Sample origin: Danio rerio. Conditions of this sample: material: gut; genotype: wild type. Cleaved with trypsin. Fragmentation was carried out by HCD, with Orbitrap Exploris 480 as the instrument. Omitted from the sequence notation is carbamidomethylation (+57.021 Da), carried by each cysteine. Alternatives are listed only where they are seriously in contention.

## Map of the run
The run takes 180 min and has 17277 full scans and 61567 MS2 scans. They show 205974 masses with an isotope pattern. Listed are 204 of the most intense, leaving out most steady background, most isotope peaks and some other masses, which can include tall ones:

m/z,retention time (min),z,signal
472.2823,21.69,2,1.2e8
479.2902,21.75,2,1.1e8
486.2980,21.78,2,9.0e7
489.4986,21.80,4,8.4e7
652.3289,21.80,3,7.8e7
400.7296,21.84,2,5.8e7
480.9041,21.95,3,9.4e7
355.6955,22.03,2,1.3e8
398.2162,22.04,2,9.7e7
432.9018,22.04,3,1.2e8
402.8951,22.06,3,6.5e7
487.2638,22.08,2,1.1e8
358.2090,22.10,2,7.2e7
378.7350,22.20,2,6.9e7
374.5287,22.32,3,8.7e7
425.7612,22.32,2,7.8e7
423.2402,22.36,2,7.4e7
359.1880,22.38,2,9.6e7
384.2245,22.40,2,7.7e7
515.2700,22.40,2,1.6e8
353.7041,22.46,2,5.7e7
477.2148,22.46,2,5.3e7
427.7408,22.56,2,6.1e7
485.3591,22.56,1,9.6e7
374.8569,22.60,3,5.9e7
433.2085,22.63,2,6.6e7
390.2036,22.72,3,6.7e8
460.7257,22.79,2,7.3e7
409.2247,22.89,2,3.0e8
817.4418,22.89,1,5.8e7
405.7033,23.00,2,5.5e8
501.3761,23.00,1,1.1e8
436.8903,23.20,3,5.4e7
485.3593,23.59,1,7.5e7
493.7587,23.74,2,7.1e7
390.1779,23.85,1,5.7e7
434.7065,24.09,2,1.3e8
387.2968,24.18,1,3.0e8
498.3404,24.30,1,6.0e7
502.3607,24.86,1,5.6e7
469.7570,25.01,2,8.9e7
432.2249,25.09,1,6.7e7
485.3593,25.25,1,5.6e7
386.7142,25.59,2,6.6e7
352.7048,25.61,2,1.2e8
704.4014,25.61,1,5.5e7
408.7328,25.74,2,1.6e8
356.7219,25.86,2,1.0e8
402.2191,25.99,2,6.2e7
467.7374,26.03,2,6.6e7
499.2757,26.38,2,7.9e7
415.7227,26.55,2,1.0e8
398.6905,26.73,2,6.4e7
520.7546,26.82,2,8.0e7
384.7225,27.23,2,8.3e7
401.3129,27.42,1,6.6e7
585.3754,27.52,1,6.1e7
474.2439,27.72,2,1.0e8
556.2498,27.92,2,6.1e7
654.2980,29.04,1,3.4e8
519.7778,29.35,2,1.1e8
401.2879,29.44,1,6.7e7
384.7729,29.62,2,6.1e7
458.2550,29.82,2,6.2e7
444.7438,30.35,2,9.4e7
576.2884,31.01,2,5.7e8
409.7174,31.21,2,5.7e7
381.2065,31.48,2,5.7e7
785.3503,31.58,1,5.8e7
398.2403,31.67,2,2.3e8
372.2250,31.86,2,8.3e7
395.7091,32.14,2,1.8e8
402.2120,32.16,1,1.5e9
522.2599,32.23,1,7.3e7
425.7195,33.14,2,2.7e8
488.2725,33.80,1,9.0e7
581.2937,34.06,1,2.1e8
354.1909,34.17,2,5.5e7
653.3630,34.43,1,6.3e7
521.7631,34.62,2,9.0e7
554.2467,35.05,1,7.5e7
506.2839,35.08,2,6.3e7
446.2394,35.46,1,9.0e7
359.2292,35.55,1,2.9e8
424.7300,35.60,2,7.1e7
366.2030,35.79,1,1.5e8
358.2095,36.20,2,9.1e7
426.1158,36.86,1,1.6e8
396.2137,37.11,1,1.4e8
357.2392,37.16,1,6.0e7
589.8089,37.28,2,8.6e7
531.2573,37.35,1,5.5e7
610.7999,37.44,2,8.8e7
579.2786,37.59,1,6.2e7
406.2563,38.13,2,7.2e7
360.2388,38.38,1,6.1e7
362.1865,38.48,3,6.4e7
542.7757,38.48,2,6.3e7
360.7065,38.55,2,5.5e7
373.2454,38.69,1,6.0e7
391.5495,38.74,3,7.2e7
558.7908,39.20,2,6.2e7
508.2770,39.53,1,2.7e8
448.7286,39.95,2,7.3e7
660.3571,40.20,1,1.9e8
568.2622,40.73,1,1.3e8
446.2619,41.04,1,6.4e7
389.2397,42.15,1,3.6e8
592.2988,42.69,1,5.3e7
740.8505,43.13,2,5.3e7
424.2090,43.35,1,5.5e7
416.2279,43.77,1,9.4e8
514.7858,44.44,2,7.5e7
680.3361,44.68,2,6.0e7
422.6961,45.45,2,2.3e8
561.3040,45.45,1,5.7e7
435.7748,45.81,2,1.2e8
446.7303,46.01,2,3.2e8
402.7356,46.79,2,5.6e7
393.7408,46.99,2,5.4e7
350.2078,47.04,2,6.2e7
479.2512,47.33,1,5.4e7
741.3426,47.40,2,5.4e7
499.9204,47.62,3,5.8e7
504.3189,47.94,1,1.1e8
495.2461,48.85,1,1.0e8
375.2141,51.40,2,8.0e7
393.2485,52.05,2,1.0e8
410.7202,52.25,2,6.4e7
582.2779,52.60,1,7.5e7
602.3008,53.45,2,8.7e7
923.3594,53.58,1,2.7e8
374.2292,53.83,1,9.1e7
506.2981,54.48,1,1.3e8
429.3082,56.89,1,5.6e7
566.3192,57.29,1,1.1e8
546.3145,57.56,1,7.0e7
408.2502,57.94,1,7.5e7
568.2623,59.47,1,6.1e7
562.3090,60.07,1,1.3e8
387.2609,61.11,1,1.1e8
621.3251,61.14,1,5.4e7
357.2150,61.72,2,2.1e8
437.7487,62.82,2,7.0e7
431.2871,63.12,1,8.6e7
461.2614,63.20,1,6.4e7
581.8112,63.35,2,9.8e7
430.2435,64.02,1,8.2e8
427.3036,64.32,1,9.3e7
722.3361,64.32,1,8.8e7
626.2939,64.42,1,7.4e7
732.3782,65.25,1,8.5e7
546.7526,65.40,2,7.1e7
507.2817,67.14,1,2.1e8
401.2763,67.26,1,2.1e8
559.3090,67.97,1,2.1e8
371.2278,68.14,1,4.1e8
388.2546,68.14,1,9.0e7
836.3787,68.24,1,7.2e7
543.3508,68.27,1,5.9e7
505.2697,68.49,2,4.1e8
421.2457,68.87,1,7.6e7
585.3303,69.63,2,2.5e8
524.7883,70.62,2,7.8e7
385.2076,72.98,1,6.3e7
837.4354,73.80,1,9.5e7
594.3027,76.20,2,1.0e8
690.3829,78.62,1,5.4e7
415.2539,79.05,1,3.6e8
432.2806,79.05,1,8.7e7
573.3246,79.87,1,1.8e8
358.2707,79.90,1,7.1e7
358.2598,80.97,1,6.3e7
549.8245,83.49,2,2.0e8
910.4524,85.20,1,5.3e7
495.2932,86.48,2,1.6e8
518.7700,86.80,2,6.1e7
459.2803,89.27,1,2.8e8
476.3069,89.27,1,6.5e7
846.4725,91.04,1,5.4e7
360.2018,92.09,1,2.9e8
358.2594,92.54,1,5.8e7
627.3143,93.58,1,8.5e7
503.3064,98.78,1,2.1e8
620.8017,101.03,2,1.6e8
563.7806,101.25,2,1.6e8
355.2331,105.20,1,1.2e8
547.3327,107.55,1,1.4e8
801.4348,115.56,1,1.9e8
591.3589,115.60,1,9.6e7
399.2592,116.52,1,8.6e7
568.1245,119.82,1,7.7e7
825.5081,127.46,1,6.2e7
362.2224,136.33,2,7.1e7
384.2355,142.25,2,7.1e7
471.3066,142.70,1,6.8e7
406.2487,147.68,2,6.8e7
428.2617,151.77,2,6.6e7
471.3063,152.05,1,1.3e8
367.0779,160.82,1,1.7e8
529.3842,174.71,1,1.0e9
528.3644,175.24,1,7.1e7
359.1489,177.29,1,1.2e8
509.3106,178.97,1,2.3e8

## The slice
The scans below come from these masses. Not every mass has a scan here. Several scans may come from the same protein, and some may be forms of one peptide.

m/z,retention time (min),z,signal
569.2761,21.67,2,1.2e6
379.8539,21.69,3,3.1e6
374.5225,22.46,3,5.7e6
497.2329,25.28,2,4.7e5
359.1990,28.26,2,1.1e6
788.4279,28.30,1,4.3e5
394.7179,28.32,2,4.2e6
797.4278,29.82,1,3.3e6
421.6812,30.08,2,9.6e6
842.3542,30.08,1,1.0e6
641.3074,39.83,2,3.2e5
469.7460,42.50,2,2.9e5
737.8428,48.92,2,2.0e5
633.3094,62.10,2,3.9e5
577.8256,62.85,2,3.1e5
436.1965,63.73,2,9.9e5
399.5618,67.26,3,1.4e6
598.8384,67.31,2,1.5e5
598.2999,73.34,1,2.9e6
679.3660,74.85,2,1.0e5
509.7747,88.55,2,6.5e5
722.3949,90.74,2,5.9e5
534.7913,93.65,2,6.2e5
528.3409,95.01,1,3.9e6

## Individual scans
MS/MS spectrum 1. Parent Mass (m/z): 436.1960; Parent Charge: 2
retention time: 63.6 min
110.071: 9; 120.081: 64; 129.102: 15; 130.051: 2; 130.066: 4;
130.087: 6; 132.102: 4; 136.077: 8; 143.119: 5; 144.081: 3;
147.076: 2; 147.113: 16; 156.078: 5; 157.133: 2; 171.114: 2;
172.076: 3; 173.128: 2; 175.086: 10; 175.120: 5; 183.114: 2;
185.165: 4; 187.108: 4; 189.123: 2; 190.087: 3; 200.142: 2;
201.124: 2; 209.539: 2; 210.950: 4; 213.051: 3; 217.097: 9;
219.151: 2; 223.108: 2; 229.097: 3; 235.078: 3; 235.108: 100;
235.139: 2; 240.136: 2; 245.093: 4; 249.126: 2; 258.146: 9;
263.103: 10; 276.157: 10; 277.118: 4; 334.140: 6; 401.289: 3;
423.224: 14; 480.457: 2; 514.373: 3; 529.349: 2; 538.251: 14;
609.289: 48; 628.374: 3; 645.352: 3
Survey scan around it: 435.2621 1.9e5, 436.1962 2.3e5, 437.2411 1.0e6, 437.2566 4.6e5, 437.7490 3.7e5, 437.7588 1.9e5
Explained peaks: 147.113 = y(1) +K; 276.157 = y(2) +E; 423.224 = y(3) +F; 538.251 = y(4) +D; 609.289 = y(5) +A; 263.103 = b(2) +DF; 334.140 = b(3) +A; 129.102 = y(1)-H2O; 130.087 = y(1)-NH3; 258.146 = y(2)-H2O; 245.093 = b(2)-H2O; 235.108 = a(2); 249.126 = internal FE-CO; 277.118 = internal FE; 120.081 = F immonium
Possible identities:
* DFADFEK (prob. 95%)
Protein: Arachidonate 5-lipoxygenase b, tandem duplicate 2 isoform X1 (alox5b.2, A0AC58HBK0)

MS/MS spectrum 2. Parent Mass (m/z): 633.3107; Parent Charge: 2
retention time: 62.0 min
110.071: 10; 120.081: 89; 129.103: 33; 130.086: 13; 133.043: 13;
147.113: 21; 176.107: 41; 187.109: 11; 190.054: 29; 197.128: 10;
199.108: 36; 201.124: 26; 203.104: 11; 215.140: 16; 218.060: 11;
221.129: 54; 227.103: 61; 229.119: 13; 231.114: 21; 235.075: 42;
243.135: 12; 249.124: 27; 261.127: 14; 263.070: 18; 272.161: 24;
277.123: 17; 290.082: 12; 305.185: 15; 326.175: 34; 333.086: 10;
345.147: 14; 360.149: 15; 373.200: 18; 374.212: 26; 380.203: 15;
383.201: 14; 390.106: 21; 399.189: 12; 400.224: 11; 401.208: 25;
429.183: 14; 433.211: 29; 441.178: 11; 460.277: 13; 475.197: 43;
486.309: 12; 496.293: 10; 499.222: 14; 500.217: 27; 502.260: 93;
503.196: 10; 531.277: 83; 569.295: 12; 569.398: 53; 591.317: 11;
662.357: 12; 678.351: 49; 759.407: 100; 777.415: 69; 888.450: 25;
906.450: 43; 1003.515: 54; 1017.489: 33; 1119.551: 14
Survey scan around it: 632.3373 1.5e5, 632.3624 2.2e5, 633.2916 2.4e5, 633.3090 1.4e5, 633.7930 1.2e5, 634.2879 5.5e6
Explained peaks: 147.113 = y(1) +K; 460.277 = y(4) +EAI; 591.317 = y(5) +M; 662.357 = y(6) +A; 759.407 = y(7) +P; 380.203 = y(7)^2+; 888.450 = y(8) +E; 1017.489 = y(9) +E; 249.124 = b(2) +FT; 129.103 = y(1)-H2O; 130.086 = y(1)-NH3; 231.114 = b(2)-H2O; 221.129 = a(2); 429.183 = internal EPAM; 500.217 = internal PAMEA; 120.081 = F immonium
Possible identities:
* FTEEPAMEAIK (prob. 99%)
Protein: Arachidonate 5-lipoxygenase b, tandem duplicate 2 isoform X1 (alox5b.2, A0AC58HBK0)

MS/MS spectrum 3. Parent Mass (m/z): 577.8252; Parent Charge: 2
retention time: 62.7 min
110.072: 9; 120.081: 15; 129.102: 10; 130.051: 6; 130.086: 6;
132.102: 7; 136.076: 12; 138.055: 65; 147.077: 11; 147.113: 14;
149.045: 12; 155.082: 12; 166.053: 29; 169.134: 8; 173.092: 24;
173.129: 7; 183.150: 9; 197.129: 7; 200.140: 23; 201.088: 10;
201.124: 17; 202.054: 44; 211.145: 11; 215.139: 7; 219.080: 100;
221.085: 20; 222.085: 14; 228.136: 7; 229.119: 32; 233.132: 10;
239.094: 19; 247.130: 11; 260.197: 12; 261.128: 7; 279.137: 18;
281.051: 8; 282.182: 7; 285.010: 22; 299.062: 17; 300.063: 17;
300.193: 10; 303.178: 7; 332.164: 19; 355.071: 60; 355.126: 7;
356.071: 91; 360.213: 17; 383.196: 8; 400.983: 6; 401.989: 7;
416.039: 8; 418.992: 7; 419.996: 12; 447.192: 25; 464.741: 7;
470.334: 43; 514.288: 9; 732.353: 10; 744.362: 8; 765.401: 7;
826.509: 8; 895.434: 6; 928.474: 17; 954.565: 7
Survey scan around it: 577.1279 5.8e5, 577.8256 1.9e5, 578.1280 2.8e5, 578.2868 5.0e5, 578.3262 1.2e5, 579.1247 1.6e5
Explained peaks: 147.113 = y(1) +K; 260.197 = y(2) +L; 470.334 = y(4) +PI; 826.509 = y(7) +ENI; 954.565 = y(8) +Q; 201.088 = b(2) +AE; 129.102 = y(1)-H2O; 130.086 = y(1)-NH3; 173.092 = a(2)
Possible identities:
* AEQENIPILK (prob. 80%)
Protein: Sodium/potassium-transporting ATPase subunit alpha (atp1a1a.1, Q9DGL6), if the peptide is right

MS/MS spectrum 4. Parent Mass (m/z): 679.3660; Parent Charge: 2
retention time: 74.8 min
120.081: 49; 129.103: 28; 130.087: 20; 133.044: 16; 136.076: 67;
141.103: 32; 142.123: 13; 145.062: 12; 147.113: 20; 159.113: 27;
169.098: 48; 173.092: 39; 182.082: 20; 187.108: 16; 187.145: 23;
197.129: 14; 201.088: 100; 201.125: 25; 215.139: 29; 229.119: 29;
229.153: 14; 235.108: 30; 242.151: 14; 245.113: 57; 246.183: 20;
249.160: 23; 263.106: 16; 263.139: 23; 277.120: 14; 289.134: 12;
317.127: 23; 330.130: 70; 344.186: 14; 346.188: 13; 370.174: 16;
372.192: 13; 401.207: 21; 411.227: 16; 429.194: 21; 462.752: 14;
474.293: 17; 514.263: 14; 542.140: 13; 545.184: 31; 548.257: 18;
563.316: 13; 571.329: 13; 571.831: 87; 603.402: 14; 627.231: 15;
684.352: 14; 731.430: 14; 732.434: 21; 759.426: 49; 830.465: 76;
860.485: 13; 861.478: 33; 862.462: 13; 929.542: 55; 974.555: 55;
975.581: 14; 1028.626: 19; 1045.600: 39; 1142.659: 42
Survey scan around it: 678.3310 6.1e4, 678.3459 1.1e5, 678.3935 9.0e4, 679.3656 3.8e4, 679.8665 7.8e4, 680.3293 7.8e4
Explained peaks: 147.113 = y(1) +K; 246.183 = y(2) +V; 474.293 = y(4) +VE; 759.426 = y(7) +GDL; 929.542 = y(9) +AV; 201.088 = b(2) +AE; 330.130 = b(3) +E; 429.194 = b(4) +V; 129.103 = y(1)-H2O; 130.087 = y(1)-NH3; 229.153 = y(2)-NH3; 173.092 = a(2); 401.207 = a(4)
Possible identities:
* AEEVAVGDLVEVK (prob. 95%)
Protein: Sodium/potassium-transporting ATPase subunit alpha (atp1a1a.1, Q9DGL6)

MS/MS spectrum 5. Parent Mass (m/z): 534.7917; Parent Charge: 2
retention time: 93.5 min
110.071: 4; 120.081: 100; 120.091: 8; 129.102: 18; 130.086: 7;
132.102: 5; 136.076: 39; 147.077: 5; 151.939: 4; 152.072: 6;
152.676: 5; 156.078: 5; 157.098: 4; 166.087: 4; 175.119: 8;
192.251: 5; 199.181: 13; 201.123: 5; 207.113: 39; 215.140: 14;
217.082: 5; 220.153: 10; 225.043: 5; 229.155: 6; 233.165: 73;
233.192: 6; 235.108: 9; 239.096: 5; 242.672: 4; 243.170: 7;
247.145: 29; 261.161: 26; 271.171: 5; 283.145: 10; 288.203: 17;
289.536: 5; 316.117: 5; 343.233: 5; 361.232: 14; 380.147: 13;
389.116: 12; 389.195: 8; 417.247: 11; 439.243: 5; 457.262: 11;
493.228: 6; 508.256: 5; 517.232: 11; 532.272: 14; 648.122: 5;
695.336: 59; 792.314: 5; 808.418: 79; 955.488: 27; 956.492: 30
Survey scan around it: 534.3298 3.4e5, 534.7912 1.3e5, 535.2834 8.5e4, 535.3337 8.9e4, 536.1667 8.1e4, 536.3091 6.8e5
Explained peaks: 175.119 = y(1) +R; 288.203 = y(2) +I; 417.247 = y(3) +E; 532.272 = y(4) +D; 695.336 = y(5) +Y; 808.418 = y(6) +I; 955.488 = y(7) +F; 261.161 = b(2) +IF; 233.165 = a(2); 120.081 = F immonium; 136.076 = Y immonium; 956.492 = y(7) isotope
Possible identities:
* IFIYDEIR (prob. 99%)
Protein: Sodium/potassium-transporting ATPase subunit alpha (atp1a1a.1, Q9DGL6)

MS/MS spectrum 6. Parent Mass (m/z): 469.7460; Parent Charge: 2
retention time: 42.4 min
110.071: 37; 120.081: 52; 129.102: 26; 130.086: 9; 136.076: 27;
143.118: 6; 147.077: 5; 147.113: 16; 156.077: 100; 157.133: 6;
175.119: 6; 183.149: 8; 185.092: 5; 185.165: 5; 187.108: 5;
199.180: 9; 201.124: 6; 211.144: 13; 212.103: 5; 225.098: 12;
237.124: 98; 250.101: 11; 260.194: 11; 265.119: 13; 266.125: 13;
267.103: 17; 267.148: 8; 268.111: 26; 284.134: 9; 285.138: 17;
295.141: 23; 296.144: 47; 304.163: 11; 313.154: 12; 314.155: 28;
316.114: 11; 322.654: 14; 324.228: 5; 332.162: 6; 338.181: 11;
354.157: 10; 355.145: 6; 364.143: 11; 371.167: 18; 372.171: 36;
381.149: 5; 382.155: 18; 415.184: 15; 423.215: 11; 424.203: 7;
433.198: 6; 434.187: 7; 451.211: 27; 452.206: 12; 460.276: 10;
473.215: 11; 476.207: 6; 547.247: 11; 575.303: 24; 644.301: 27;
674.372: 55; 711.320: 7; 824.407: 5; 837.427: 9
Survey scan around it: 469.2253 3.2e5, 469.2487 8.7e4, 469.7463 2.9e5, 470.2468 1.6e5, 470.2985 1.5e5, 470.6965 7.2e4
Explained peaks: 147.113 = y(1) +K; 260.194 = y(2) +L; 460.276 = y(4) +EA; 575.303 = y(5) +D; 674.372 = y(6) +V; 265.119 = b(2) +TY; 129.102 = y(1)-H2O; 130.086 = y(1)-NH3; 237.124 = a(2); 316.114 = internal DEA; 415.184 = internal VDEA; 136.076 = Y immonium
Possible identities:
* TYVDEALK (prob. 99%)
Protein: Lactase (LOC559107, F1Q8B5)

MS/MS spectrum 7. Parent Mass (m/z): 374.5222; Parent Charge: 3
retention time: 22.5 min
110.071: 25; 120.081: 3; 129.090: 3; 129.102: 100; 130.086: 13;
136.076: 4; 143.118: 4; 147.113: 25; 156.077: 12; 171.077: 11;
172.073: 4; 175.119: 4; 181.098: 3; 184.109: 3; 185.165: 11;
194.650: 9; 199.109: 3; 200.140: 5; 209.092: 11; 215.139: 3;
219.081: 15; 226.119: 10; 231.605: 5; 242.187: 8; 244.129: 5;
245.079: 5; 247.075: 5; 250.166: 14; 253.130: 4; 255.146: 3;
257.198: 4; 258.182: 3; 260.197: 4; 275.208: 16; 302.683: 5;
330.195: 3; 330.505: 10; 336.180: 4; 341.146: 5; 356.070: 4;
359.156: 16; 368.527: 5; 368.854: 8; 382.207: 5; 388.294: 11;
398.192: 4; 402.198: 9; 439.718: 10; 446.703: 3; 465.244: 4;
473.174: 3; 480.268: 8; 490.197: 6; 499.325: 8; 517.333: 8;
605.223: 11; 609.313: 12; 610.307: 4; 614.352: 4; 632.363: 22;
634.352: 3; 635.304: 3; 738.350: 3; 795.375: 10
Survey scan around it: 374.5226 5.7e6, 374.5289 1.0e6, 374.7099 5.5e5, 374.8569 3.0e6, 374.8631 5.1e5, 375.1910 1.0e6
Explained peaks: 147.113 = y(1) +K; 275.208 = y(2) +K; 388.294 = y(3) +L; 194.650 = y(3)^2+; 517.333 = y(4) +E; 632.363 = y(5) +D; 382.207 = y(6)^2+ +M; 439.718 = y(7)^2+ +D; 336.180 = y(8)^3+ +K; 244.129 = b(2) +DK; 359.156 = b(3) +D; 490.197 = b(4) +M; 605.223 = b(5) +D; 129.102 = y(1)-H2O; 130.086 = y(1)-NH3; 257.198 = y(2)-H2O; 258.182 = y(2)-NH3; 499.325 = y(4)-H2O; 250.166 = y(4)-H2O^2+; 614.352 = y(5)-H2O; 226.119 = b(2)-H2O; 341.146 = b(3)-H2O; 171.077 = b(3)-H2O^2+; 473.174 = b(4)-NH3
Possible identities:
* DKDMDELKK (prob. 99%)
Protein: Sodium/potassium-transporting ATPase subunit alpha (atp1a1a.1, Q9DGL6)

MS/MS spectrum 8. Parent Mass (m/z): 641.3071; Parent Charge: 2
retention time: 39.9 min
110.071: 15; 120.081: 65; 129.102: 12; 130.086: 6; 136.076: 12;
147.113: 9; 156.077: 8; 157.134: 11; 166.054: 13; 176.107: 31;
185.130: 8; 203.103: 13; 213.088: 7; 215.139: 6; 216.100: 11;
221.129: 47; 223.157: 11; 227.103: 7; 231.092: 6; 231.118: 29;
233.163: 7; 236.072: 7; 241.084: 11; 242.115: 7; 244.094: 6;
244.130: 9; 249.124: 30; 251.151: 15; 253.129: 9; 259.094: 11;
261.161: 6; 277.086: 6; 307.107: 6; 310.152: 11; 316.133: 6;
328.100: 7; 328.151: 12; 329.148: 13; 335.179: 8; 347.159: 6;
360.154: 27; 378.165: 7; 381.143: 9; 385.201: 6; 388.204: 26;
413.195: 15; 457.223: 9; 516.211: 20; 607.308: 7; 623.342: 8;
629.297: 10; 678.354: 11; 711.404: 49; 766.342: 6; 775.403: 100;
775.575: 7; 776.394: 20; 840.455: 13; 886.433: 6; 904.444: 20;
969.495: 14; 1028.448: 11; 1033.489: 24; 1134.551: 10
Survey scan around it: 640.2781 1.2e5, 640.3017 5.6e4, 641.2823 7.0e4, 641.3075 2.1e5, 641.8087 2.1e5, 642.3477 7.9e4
Relative to scan 2, this peptide measures about 15.99 Da heavier. The peaks in common include scan 2's b(2) and y(1). Shifted by that mass, divided by the ion's charge: that scan's y(5) to 607.308, y(6) to 678.354, y(7) to 775.403, y(7)^2+ to 388.204, y(8) to 904.444.
Explained peaks: 147.113 = y(1) +K; 607.308 = y(5); 678.354 = y(6) +A; 775.403 = y(7) +P; 388.204 = y(7)^2+; 904.444 = y(8) +E; 1033.489 = y(9) +E; 249.124 = b(2) +FT; 378.165 = b(3) +E; 129.102 = y(1)-H2O; 130.086 = y(1)-NH3; 711.404 = y(7)-CH4SO; 886.433 = y(8)-H2O; 969.495 = y(9)-CH4SO; 360.154 = b(3)-H2O; 221.129 = a(2); 157.134 = internal AI-CO; 185.130 = internal AI; 227.103 = internal EP; 241.084 = internal EE-H2O; 259.094 = internal EE; 277.086 = internal M(ox)E; 316.133 = internal PAM(ox); 516.211 = internal PAM(ox)EA; 629.297 = internal PAM(ox)EAI; 120.081 = F immonium
Possible identities:
* FTEEPAM(ox)EAIK (prob. 99%)
Protein: Arachidonate 5-lipoxygenase b, tandem duplicate 2 isoform X1 (alox5b.2, A0AC58HBK0)

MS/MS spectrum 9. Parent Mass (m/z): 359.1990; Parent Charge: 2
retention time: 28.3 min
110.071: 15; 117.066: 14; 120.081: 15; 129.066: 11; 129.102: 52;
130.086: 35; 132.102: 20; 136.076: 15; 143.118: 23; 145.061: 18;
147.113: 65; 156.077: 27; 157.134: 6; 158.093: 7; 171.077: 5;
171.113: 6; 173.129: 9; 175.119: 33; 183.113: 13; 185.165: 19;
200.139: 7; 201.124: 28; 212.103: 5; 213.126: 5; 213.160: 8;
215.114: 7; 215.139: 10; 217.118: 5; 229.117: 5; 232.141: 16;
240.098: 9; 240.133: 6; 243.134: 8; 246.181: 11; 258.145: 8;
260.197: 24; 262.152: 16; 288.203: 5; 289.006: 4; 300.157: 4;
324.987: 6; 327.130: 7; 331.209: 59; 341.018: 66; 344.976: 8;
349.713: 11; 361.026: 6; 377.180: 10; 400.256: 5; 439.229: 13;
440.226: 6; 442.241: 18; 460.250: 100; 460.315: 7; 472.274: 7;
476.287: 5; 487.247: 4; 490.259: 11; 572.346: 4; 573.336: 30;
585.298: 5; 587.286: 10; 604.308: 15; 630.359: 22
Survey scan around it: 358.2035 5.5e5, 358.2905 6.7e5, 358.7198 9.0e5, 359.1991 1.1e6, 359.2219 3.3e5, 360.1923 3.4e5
Explained peaks: 175.119 = y(1) +R; 232.141 = y(2) +G; 331.209 = y(3) +V; 460.250 = y(4) +E; 573.336 = y(5) +L; 630.359 = y(6) +G; 145.061 = b(2) +SG; 258.145 = b(3) +L; 158.093 = y(1)-NH3; 215.114 = y(2)-NH3; 442.241 = y(4)-H2O; 240.133 = b(3)-H2O; 117.066 = a(2); 300.157 = internal GLE
Possible identities:
* SGLEVGR (prob. 99%)
Protein: Sodium/potassium-transporting ATPase subunit alpha (atp1a1a.1, Q9DGL6)

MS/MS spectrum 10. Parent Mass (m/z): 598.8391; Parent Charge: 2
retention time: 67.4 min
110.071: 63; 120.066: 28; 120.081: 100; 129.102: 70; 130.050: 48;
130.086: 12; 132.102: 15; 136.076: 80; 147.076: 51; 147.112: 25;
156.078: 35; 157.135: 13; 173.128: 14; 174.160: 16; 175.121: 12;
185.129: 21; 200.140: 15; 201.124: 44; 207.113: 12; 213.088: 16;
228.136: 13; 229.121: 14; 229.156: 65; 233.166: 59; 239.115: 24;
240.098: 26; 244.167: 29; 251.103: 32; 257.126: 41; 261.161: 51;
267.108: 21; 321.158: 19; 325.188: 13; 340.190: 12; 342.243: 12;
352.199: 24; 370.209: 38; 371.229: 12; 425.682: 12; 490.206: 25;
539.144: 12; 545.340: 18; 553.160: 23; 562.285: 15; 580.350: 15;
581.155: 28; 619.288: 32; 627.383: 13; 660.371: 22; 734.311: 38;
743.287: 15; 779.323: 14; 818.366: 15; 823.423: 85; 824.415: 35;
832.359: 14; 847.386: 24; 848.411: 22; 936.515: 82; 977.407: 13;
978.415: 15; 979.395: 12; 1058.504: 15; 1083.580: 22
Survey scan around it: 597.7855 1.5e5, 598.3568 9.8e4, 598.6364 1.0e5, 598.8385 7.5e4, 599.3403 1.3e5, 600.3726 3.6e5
Against scan 5, the neutral mass is about 128.09 Da heavier. Recurring here: that scan's b(2). Shifted by that mass: scan 5's y(3) to 545.340 (y(4) here), y(4) to 660.371 (y(5) here), y(5) to 823.423 (y(6) here), y(6) to 936.515 (y(7) here), y(7) to 1083.580 (y(8) here).
Explained peaks: 147.112 = y(1) +K; 545.340 = y(4) +EIR; 660.371 = y(5) +D; 823.423 = y(6) +Y; 936.515 = y(7) +I; 1083.580 = y(8) +F; 261.161 = b(2) +IF; 129.102 = y(1)-H2O; 130.086 = y(1)-NH3; 233.166 = a(2); 120.081 = F immonium; 136.076 = Y immonium
Possible identities:
* IFIYDEIRK (prob. 99%)
Protein: Sodium/potassium-transporting ATPase subunit alpha (atp1a1a.1, Q9DGL6)

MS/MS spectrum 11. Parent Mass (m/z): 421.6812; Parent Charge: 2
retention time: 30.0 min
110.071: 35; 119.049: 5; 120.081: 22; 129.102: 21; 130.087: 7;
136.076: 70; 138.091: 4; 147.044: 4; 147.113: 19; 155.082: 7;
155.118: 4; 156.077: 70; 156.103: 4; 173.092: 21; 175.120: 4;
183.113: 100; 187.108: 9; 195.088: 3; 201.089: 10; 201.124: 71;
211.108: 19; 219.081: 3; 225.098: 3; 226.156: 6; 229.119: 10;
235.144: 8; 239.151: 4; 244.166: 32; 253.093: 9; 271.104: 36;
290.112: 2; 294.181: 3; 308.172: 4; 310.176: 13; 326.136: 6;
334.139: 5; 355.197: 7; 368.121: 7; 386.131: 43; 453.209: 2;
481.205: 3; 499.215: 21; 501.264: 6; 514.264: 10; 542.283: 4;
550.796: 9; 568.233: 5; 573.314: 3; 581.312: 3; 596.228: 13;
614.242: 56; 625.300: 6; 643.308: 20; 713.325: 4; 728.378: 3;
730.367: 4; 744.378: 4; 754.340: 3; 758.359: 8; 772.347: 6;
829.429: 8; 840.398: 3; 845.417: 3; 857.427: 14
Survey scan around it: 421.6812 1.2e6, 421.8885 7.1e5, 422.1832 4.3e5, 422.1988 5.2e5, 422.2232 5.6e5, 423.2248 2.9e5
Explained peaks: 156.077 = y(1) +H; 271.104 = y(2) +D; 386.131 = y(3) +D; 499.215 = y(4) +L; 614.242 = y(5) +D; 229.119 = b(2) +EV; 253.093 = y(2)-H2O; 368.121 = y(3)-H2O; 481.205 = y(4)-H2O; 596.228 = y(5)-H2O; 211.108 = b(2)-H2O; 326.136 = b(3)-H2O; 201.124 = a(2); 110.071 = H immonium
Possible identities:
* EVDLDDH (prob. 99%)
Protein: Sodium/potassium-transporting ATPase subunit alpha (atp1a1a.1, Q9DGL6)

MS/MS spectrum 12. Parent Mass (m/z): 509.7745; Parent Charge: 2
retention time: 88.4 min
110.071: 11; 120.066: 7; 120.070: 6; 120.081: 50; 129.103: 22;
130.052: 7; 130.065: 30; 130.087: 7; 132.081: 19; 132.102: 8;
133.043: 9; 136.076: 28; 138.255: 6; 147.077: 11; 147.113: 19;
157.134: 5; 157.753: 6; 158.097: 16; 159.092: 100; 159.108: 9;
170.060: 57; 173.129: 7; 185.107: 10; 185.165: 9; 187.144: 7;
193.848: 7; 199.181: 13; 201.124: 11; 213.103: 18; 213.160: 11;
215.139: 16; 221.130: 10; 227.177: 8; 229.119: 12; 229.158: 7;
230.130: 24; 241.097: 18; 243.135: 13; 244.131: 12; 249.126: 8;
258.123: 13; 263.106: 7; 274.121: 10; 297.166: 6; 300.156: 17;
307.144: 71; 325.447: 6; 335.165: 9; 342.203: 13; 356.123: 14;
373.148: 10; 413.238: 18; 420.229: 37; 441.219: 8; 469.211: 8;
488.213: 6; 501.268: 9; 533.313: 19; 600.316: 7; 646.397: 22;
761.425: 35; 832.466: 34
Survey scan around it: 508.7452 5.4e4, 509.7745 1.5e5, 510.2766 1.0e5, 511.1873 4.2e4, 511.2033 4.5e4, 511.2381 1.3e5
Explained peaks: 147.113 = y(1) +K; 307.144 = y(2) +C; 420.229 = y(3) +I; 533.313 = y(4) +I; 646.397 = y(5) +L; 761.425 = y(6) +D; 832.466 = y(7) +A; 258.123 = b(2) +WA; 373.148 = b(3) +D; 129.103 = y(1)-H2O; 130.087 = y(1)-NH3; 230.130 = a(2); 300.156 = internal ADL; 342.203 = internal DLI; 413.238 = internal ADLI; 133.043 = C(cam) immonium; 159.092 = W immonium
Possible identities:
* WADLIICK (prob. 99%)
Protein: Sodium/potassium-transporting ATPase subunit alpha (atp1a1a.1, Q9DGL6)

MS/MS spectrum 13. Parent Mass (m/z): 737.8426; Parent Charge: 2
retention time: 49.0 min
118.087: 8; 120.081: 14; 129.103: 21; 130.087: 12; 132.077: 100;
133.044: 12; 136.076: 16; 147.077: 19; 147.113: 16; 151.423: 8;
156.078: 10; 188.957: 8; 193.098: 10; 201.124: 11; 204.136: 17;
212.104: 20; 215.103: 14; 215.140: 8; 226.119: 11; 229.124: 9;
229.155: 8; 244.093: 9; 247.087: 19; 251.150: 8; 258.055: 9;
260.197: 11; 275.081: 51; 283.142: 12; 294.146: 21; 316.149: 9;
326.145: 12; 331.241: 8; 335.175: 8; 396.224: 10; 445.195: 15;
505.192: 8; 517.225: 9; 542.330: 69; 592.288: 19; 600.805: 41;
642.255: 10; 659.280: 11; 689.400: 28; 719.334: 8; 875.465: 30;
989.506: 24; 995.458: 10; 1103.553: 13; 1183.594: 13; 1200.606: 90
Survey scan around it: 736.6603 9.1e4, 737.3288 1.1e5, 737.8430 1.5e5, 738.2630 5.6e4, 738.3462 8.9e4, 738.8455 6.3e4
Explained peaks: 147.113 = y(1) +K; 260.197 = y(2) +L; 542.330 = y(5) +PNA; 689.400 = y(6) +F; 875.465 = y(8) +GE; 989.506 = y(9) +N; 1103.553 = y(10) +N; 1200.606 = y(11) +P; 600.805 = y(11)^2+; 275.081 = b(2) +NC; 129.103 = y(1)-H2O; 130.087 = y(1)-NH3; 592.288 = y(11)-NH3^2+; 258.055 = b(2)-NH3; 247.087 = a(2); 212.104 = internal PN; 283.142 = internal PNA; 326.145 = internal PNN; 396.224 = internal PNAL; 659.280 = internal PNNGEF; 120.081 = F immonium; 133.044 = C(cam) immonium
Possible identities:
* NCPNNGEFPNALK (prob. 99%)
Protein: Arachidonate 5-lipoxygenase b, tandem duplicate 2 isoform X1 (alox5b.2, A0AC58HBK0)

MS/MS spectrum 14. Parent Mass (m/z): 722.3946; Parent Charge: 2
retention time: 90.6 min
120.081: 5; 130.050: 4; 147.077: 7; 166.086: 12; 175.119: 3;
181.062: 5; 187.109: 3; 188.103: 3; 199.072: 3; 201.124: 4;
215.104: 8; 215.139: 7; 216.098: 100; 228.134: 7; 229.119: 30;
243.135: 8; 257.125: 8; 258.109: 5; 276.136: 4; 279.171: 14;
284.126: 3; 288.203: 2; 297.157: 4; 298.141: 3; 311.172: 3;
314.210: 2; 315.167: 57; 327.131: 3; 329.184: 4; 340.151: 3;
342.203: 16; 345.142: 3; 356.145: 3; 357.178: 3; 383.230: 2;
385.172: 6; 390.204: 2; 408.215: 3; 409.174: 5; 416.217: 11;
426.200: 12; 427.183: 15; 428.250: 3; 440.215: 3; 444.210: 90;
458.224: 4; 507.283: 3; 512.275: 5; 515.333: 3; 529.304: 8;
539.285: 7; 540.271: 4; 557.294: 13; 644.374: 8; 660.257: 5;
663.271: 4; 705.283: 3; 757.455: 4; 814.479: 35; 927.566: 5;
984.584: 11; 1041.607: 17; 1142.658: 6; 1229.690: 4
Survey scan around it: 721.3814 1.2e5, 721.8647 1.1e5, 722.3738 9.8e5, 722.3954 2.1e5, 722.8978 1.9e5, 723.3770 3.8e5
Explained peaks: 175.119 = y(1) +R; 288.203 = y(2) +I; 515.333 = y(4) +QV; 644.374 = y(5) +E; 757.455 = y(6) +I; 814.479 = y(7) +G; 927.566 = y(8) +I; 984.584 = y(9) +G; 1041.607 = y(10) +G; 1142.658 = y(11) +T; 1229.690 = y(12) +S; 215.104 = b(2) +VD; 284.126 = b(3)-H2O; 385.172 = b(4)-H2O; 187.109 = a(2)
Possible identities:
* VDSTGGIGIEQVIR (prob. 99%)
Protein: Arachidonate 5-lipoxygenase b, tandem duplicate 2 isoform X1 (alox5b.2, A0AC58HBK0)

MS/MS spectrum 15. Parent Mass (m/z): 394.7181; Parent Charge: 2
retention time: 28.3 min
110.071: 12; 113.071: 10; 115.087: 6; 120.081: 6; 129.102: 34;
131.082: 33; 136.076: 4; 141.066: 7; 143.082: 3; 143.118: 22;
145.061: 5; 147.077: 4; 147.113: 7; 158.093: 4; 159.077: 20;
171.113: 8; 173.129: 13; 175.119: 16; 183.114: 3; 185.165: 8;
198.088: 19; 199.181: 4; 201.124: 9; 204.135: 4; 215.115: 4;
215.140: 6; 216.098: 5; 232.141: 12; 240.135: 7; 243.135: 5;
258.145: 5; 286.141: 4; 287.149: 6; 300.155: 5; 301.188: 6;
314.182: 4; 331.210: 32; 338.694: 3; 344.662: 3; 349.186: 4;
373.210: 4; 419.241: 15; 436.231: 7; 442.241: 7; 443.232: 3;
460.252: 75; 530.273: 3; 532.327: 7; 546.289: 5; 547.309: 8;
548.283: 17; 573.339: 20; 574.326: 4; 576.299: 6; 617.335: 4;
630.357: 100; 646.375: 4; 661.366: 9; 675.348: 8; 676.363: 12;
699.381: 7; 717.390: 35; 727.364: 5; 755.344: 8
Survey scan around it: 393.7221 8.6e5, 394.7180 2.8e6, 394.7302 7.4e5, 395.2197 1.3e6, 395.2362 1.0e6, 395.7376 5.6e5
Relative to scan 9, this peptide measures about 71.04 Da heavier. Shared peaks include that scan's y(1), y(2), y(3), y(4), y(5) and y(6). Shifted by that mass: scan 9's b(2) to 216.098 (b(3) here).
Explained peaks: 175.119 = y(1) +R; 232.141 = y(2) +G; 331.210 = y(3) +V; 460.252 = y(4) +E; 573.339 = y(5) +L; 630.357 = y(6) +G; 717.390 = y(7) +S; 159.077 = b(2) +AS; 216.098 = b(3) +G; 158.093 = y(1)-NH3; 215.115 = y(2)-NH3; 314.182 = y(3)-NH3; 442.241 = y(4)-H2O; 699.381 = y(7)-H2O; 141.066 = b(2)-H2O; 198.088 = b(3)-H2O; 131.082 = a(2); 143.118 = internal GL-CO; 145.061 = internal SG; 171.113 = internal GL; 215.140 = internal LE-CO; 240.135 = internal SGL-H2O; 243.135 = internal LE; 258.145 = internal SGL; 286.141 = internal EVG; 300.155 = internal GLE
Possible identities:
* ASGLEVGR (prob. 99%)
Protein: Sodium/potassium-transporting ATPase subunit alpha (atp1a1a.1, Q9DGL6)

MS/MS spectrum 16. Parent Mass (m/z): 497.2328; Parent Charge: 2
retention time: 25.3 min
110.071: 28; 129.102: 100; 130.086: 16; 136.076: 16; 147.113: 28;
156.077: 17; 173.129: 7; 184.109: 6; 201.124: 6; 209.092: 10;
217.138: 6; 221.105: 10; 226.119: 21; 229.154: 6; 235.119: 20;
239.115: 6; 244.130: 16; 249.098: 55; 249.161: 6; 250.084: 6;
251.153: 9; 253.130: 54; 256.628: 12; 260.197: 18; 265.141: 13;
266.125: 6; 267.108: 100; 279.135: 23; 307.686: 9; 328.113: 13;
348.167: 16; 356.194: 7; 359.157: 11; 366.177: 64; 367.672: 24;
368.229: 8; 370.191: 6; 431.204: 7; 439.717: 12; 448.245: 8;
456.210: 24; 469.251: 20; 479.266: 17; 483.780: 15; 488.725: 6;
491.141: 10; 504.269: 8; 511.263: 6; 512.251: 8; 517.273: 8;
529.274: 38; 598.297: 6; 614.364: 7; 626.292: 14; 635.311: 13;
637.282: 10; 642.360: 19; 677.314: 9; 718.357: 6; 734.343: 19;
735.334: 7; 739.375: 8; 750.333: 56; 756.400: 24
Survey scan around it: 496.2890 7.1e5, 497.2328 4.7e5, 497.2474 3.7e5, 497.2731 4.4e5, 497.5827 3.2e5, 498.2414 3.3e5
Relative to scan 7, the neutral mass is about 128.09 Da lighter. Recurring here: scan 7's b(2), b(3) and y(1). Moved by the same mass: that scan's y(3) to 260.197 (y(2) here), y(5) to 504.269 (y(4) here).
Explained peaks: 147.113 = y(1) +K; 260.197 = y(2) +L; 504.269 = y(4) +DE; 635.311 = y(5) +M; 750.333 = y(6) +D; 439.717 = y(7)^2+ +K; 244.130 = b(2) +DK; 359.157 = b(3) +D; 129.102 = y(1)-H2O; 130.086 = y(1)-NH3; 431.204 = y(7)-NH3^2+; 226.119 = b(2)-H2O; 488.725 = prec-NH3^2+
Possible identities:
* DKDMDELK (prob. 99%)
Protein: Sodium/potassium-transporting ATPase subunit alpha (atp1a1a.1, Q9DGL6)

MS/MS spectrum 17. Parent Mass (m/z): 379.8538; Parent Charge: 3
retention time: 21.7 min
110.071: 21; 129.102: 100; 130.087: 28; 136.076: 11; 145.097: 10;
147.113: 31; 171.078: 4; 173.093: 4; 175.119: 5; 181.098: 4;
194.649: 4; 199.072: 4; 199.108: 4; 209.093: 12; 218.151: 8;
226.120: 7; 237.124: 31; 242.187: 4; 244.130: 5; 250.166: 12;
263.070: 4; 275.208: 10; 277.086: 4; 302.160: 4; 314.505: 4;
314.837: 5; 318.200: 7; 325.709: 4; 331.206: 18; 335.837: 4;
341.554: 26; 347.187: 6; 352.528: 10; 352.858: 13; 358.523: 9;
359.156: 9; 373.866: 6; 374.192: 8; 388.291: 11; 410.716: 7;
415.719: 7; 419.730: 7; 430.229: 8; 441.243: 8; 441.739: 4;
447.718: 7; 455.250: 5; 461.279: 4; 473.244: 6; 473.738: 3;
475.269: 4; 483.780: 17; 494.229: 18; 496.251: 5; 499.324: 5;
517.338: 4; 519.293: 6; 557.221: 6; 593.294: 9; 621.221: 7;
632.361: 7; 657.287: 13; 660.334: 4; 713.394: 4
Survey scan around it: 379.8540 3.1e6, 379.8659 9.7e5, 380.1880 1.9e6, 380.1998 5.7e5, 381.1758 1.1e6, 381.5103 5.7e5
Compared with scan 7, the neutral mass is about 15.99 Da heavier. The peaks in common include that scan's b(2), b(3), y(1), y(2), y(3), y(3)^2+, y(4) and y(5). Moved by the same mass, divided by the ion's charge: scan 7's b(5) to 621.221, y(7)^2+ to 447.718.
Explained peaks: 147.113 = y(1) +K; 275.208 = y(2) +K; 388.291 = y(3) +L; 194.649 = y(3)^2+; 517.338 = y(4) +E; 632.361 = y(5) +D; 447.718 = y(7)^2+ +DM(ox); 244.130 = b(2) +DK; 359.156 = b(3) +D; 621.221 = b(5) +M(ox)D; 129.102 = y(1)-H2O; 130.087 = y(1)-NH3; 499.324 = y(4)-H2O; 250.166 = y(4)-H2O^2+; 415.719 = y(7)-CH4SO^2+; 226.120 = b(2)-H2O; 171.078 = b(3)-H2O^2+; 557.221 = b(5)-CH4SO; 358.523 = prec-CH4SO^3+
Possible identities:
* DKDM(ox)DELKK (prob. 99%)
Protein: Sodium/potassium-transporting ATPase subunit alpha (atp1a1a.1, Q9DGL6)

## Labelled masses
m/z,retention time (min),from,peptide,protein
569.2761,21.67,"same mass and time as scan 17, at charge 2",DKDM(ox)DELKK,atp1a1a.1
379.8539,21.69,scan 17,DKDM(ox)DELKK,atp1a1a.1
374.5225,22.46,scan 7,DKDMDELKK,atp1a1a.1
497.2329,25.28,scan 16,DKDMDELK,atp1a1a.1
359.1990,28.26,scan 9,SGLEVGR,atp1a1a.1
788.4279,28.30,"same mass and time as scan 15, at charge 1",ASGLEVGR,atp1a1a.1
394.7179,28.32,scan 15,ASGLEVGR,atp1a1a.1
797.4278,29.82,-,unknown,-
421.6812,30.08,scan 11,EVDLDDH,atp1a1a.1
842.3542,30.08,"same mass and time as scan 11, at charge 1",EVDLDDH,atp1a1a.1
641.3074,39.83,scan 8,FTEEPAM(ox)EAIK,alox5b.2
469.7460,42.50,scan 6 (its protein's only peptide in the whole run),TYVDEALK,Lactase (F1Q8B5) (rests on one peptide)
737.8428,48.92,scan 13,NCPNNGEFPNALK,alox5b.2
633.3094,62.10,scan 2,FTEEPAMEAIK,alox5b.2
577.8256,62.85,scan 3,AEQENIPILK (uncertain),"atp1a1a.1, if the peptide is right"
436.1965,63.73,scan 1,DFADFEK,alox5b.2
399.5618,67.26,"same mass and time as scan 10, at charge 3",IFIYDEIRK,atp1a1a.1
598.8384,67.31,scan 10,IFIYDEIRK,atp1a1a.1
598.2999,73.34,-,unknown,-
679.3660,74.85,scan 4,AEEVAVGDLVEVK,atp1a1a.1
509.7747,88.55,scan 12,WADLIICK,atp1a1a.1
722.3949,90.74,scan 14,VDSTGGIGIEQVIR,alox5b.2
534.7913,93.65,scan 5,IFIYDEIR,atp1a1a.1
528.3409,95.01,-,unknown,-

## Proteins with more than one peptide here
- Scans 1, 2, 8, 13 and 14: 4 peptides of Arachidonate 5-lipoxygenase b, tandem duplicate 2 isoform X1 (alox5b.2, A0AC58HBK0). These scans cover residues 216-222, 439-452, 534-546 and 641-651 of its 689 residues.
- Scans 4, 5, 7, 9, 10, 11, 12, 15, 16 and 17: 9 peptides of Sodium/potassium-transporting ATPase subunit alpha (atp1a1a.1, Q9DGL6). These scans cover residues 32-47, 185-197, 277-284, 936-943 and 1003-1011 of its 1028 residues. Scan 3 may belong here too.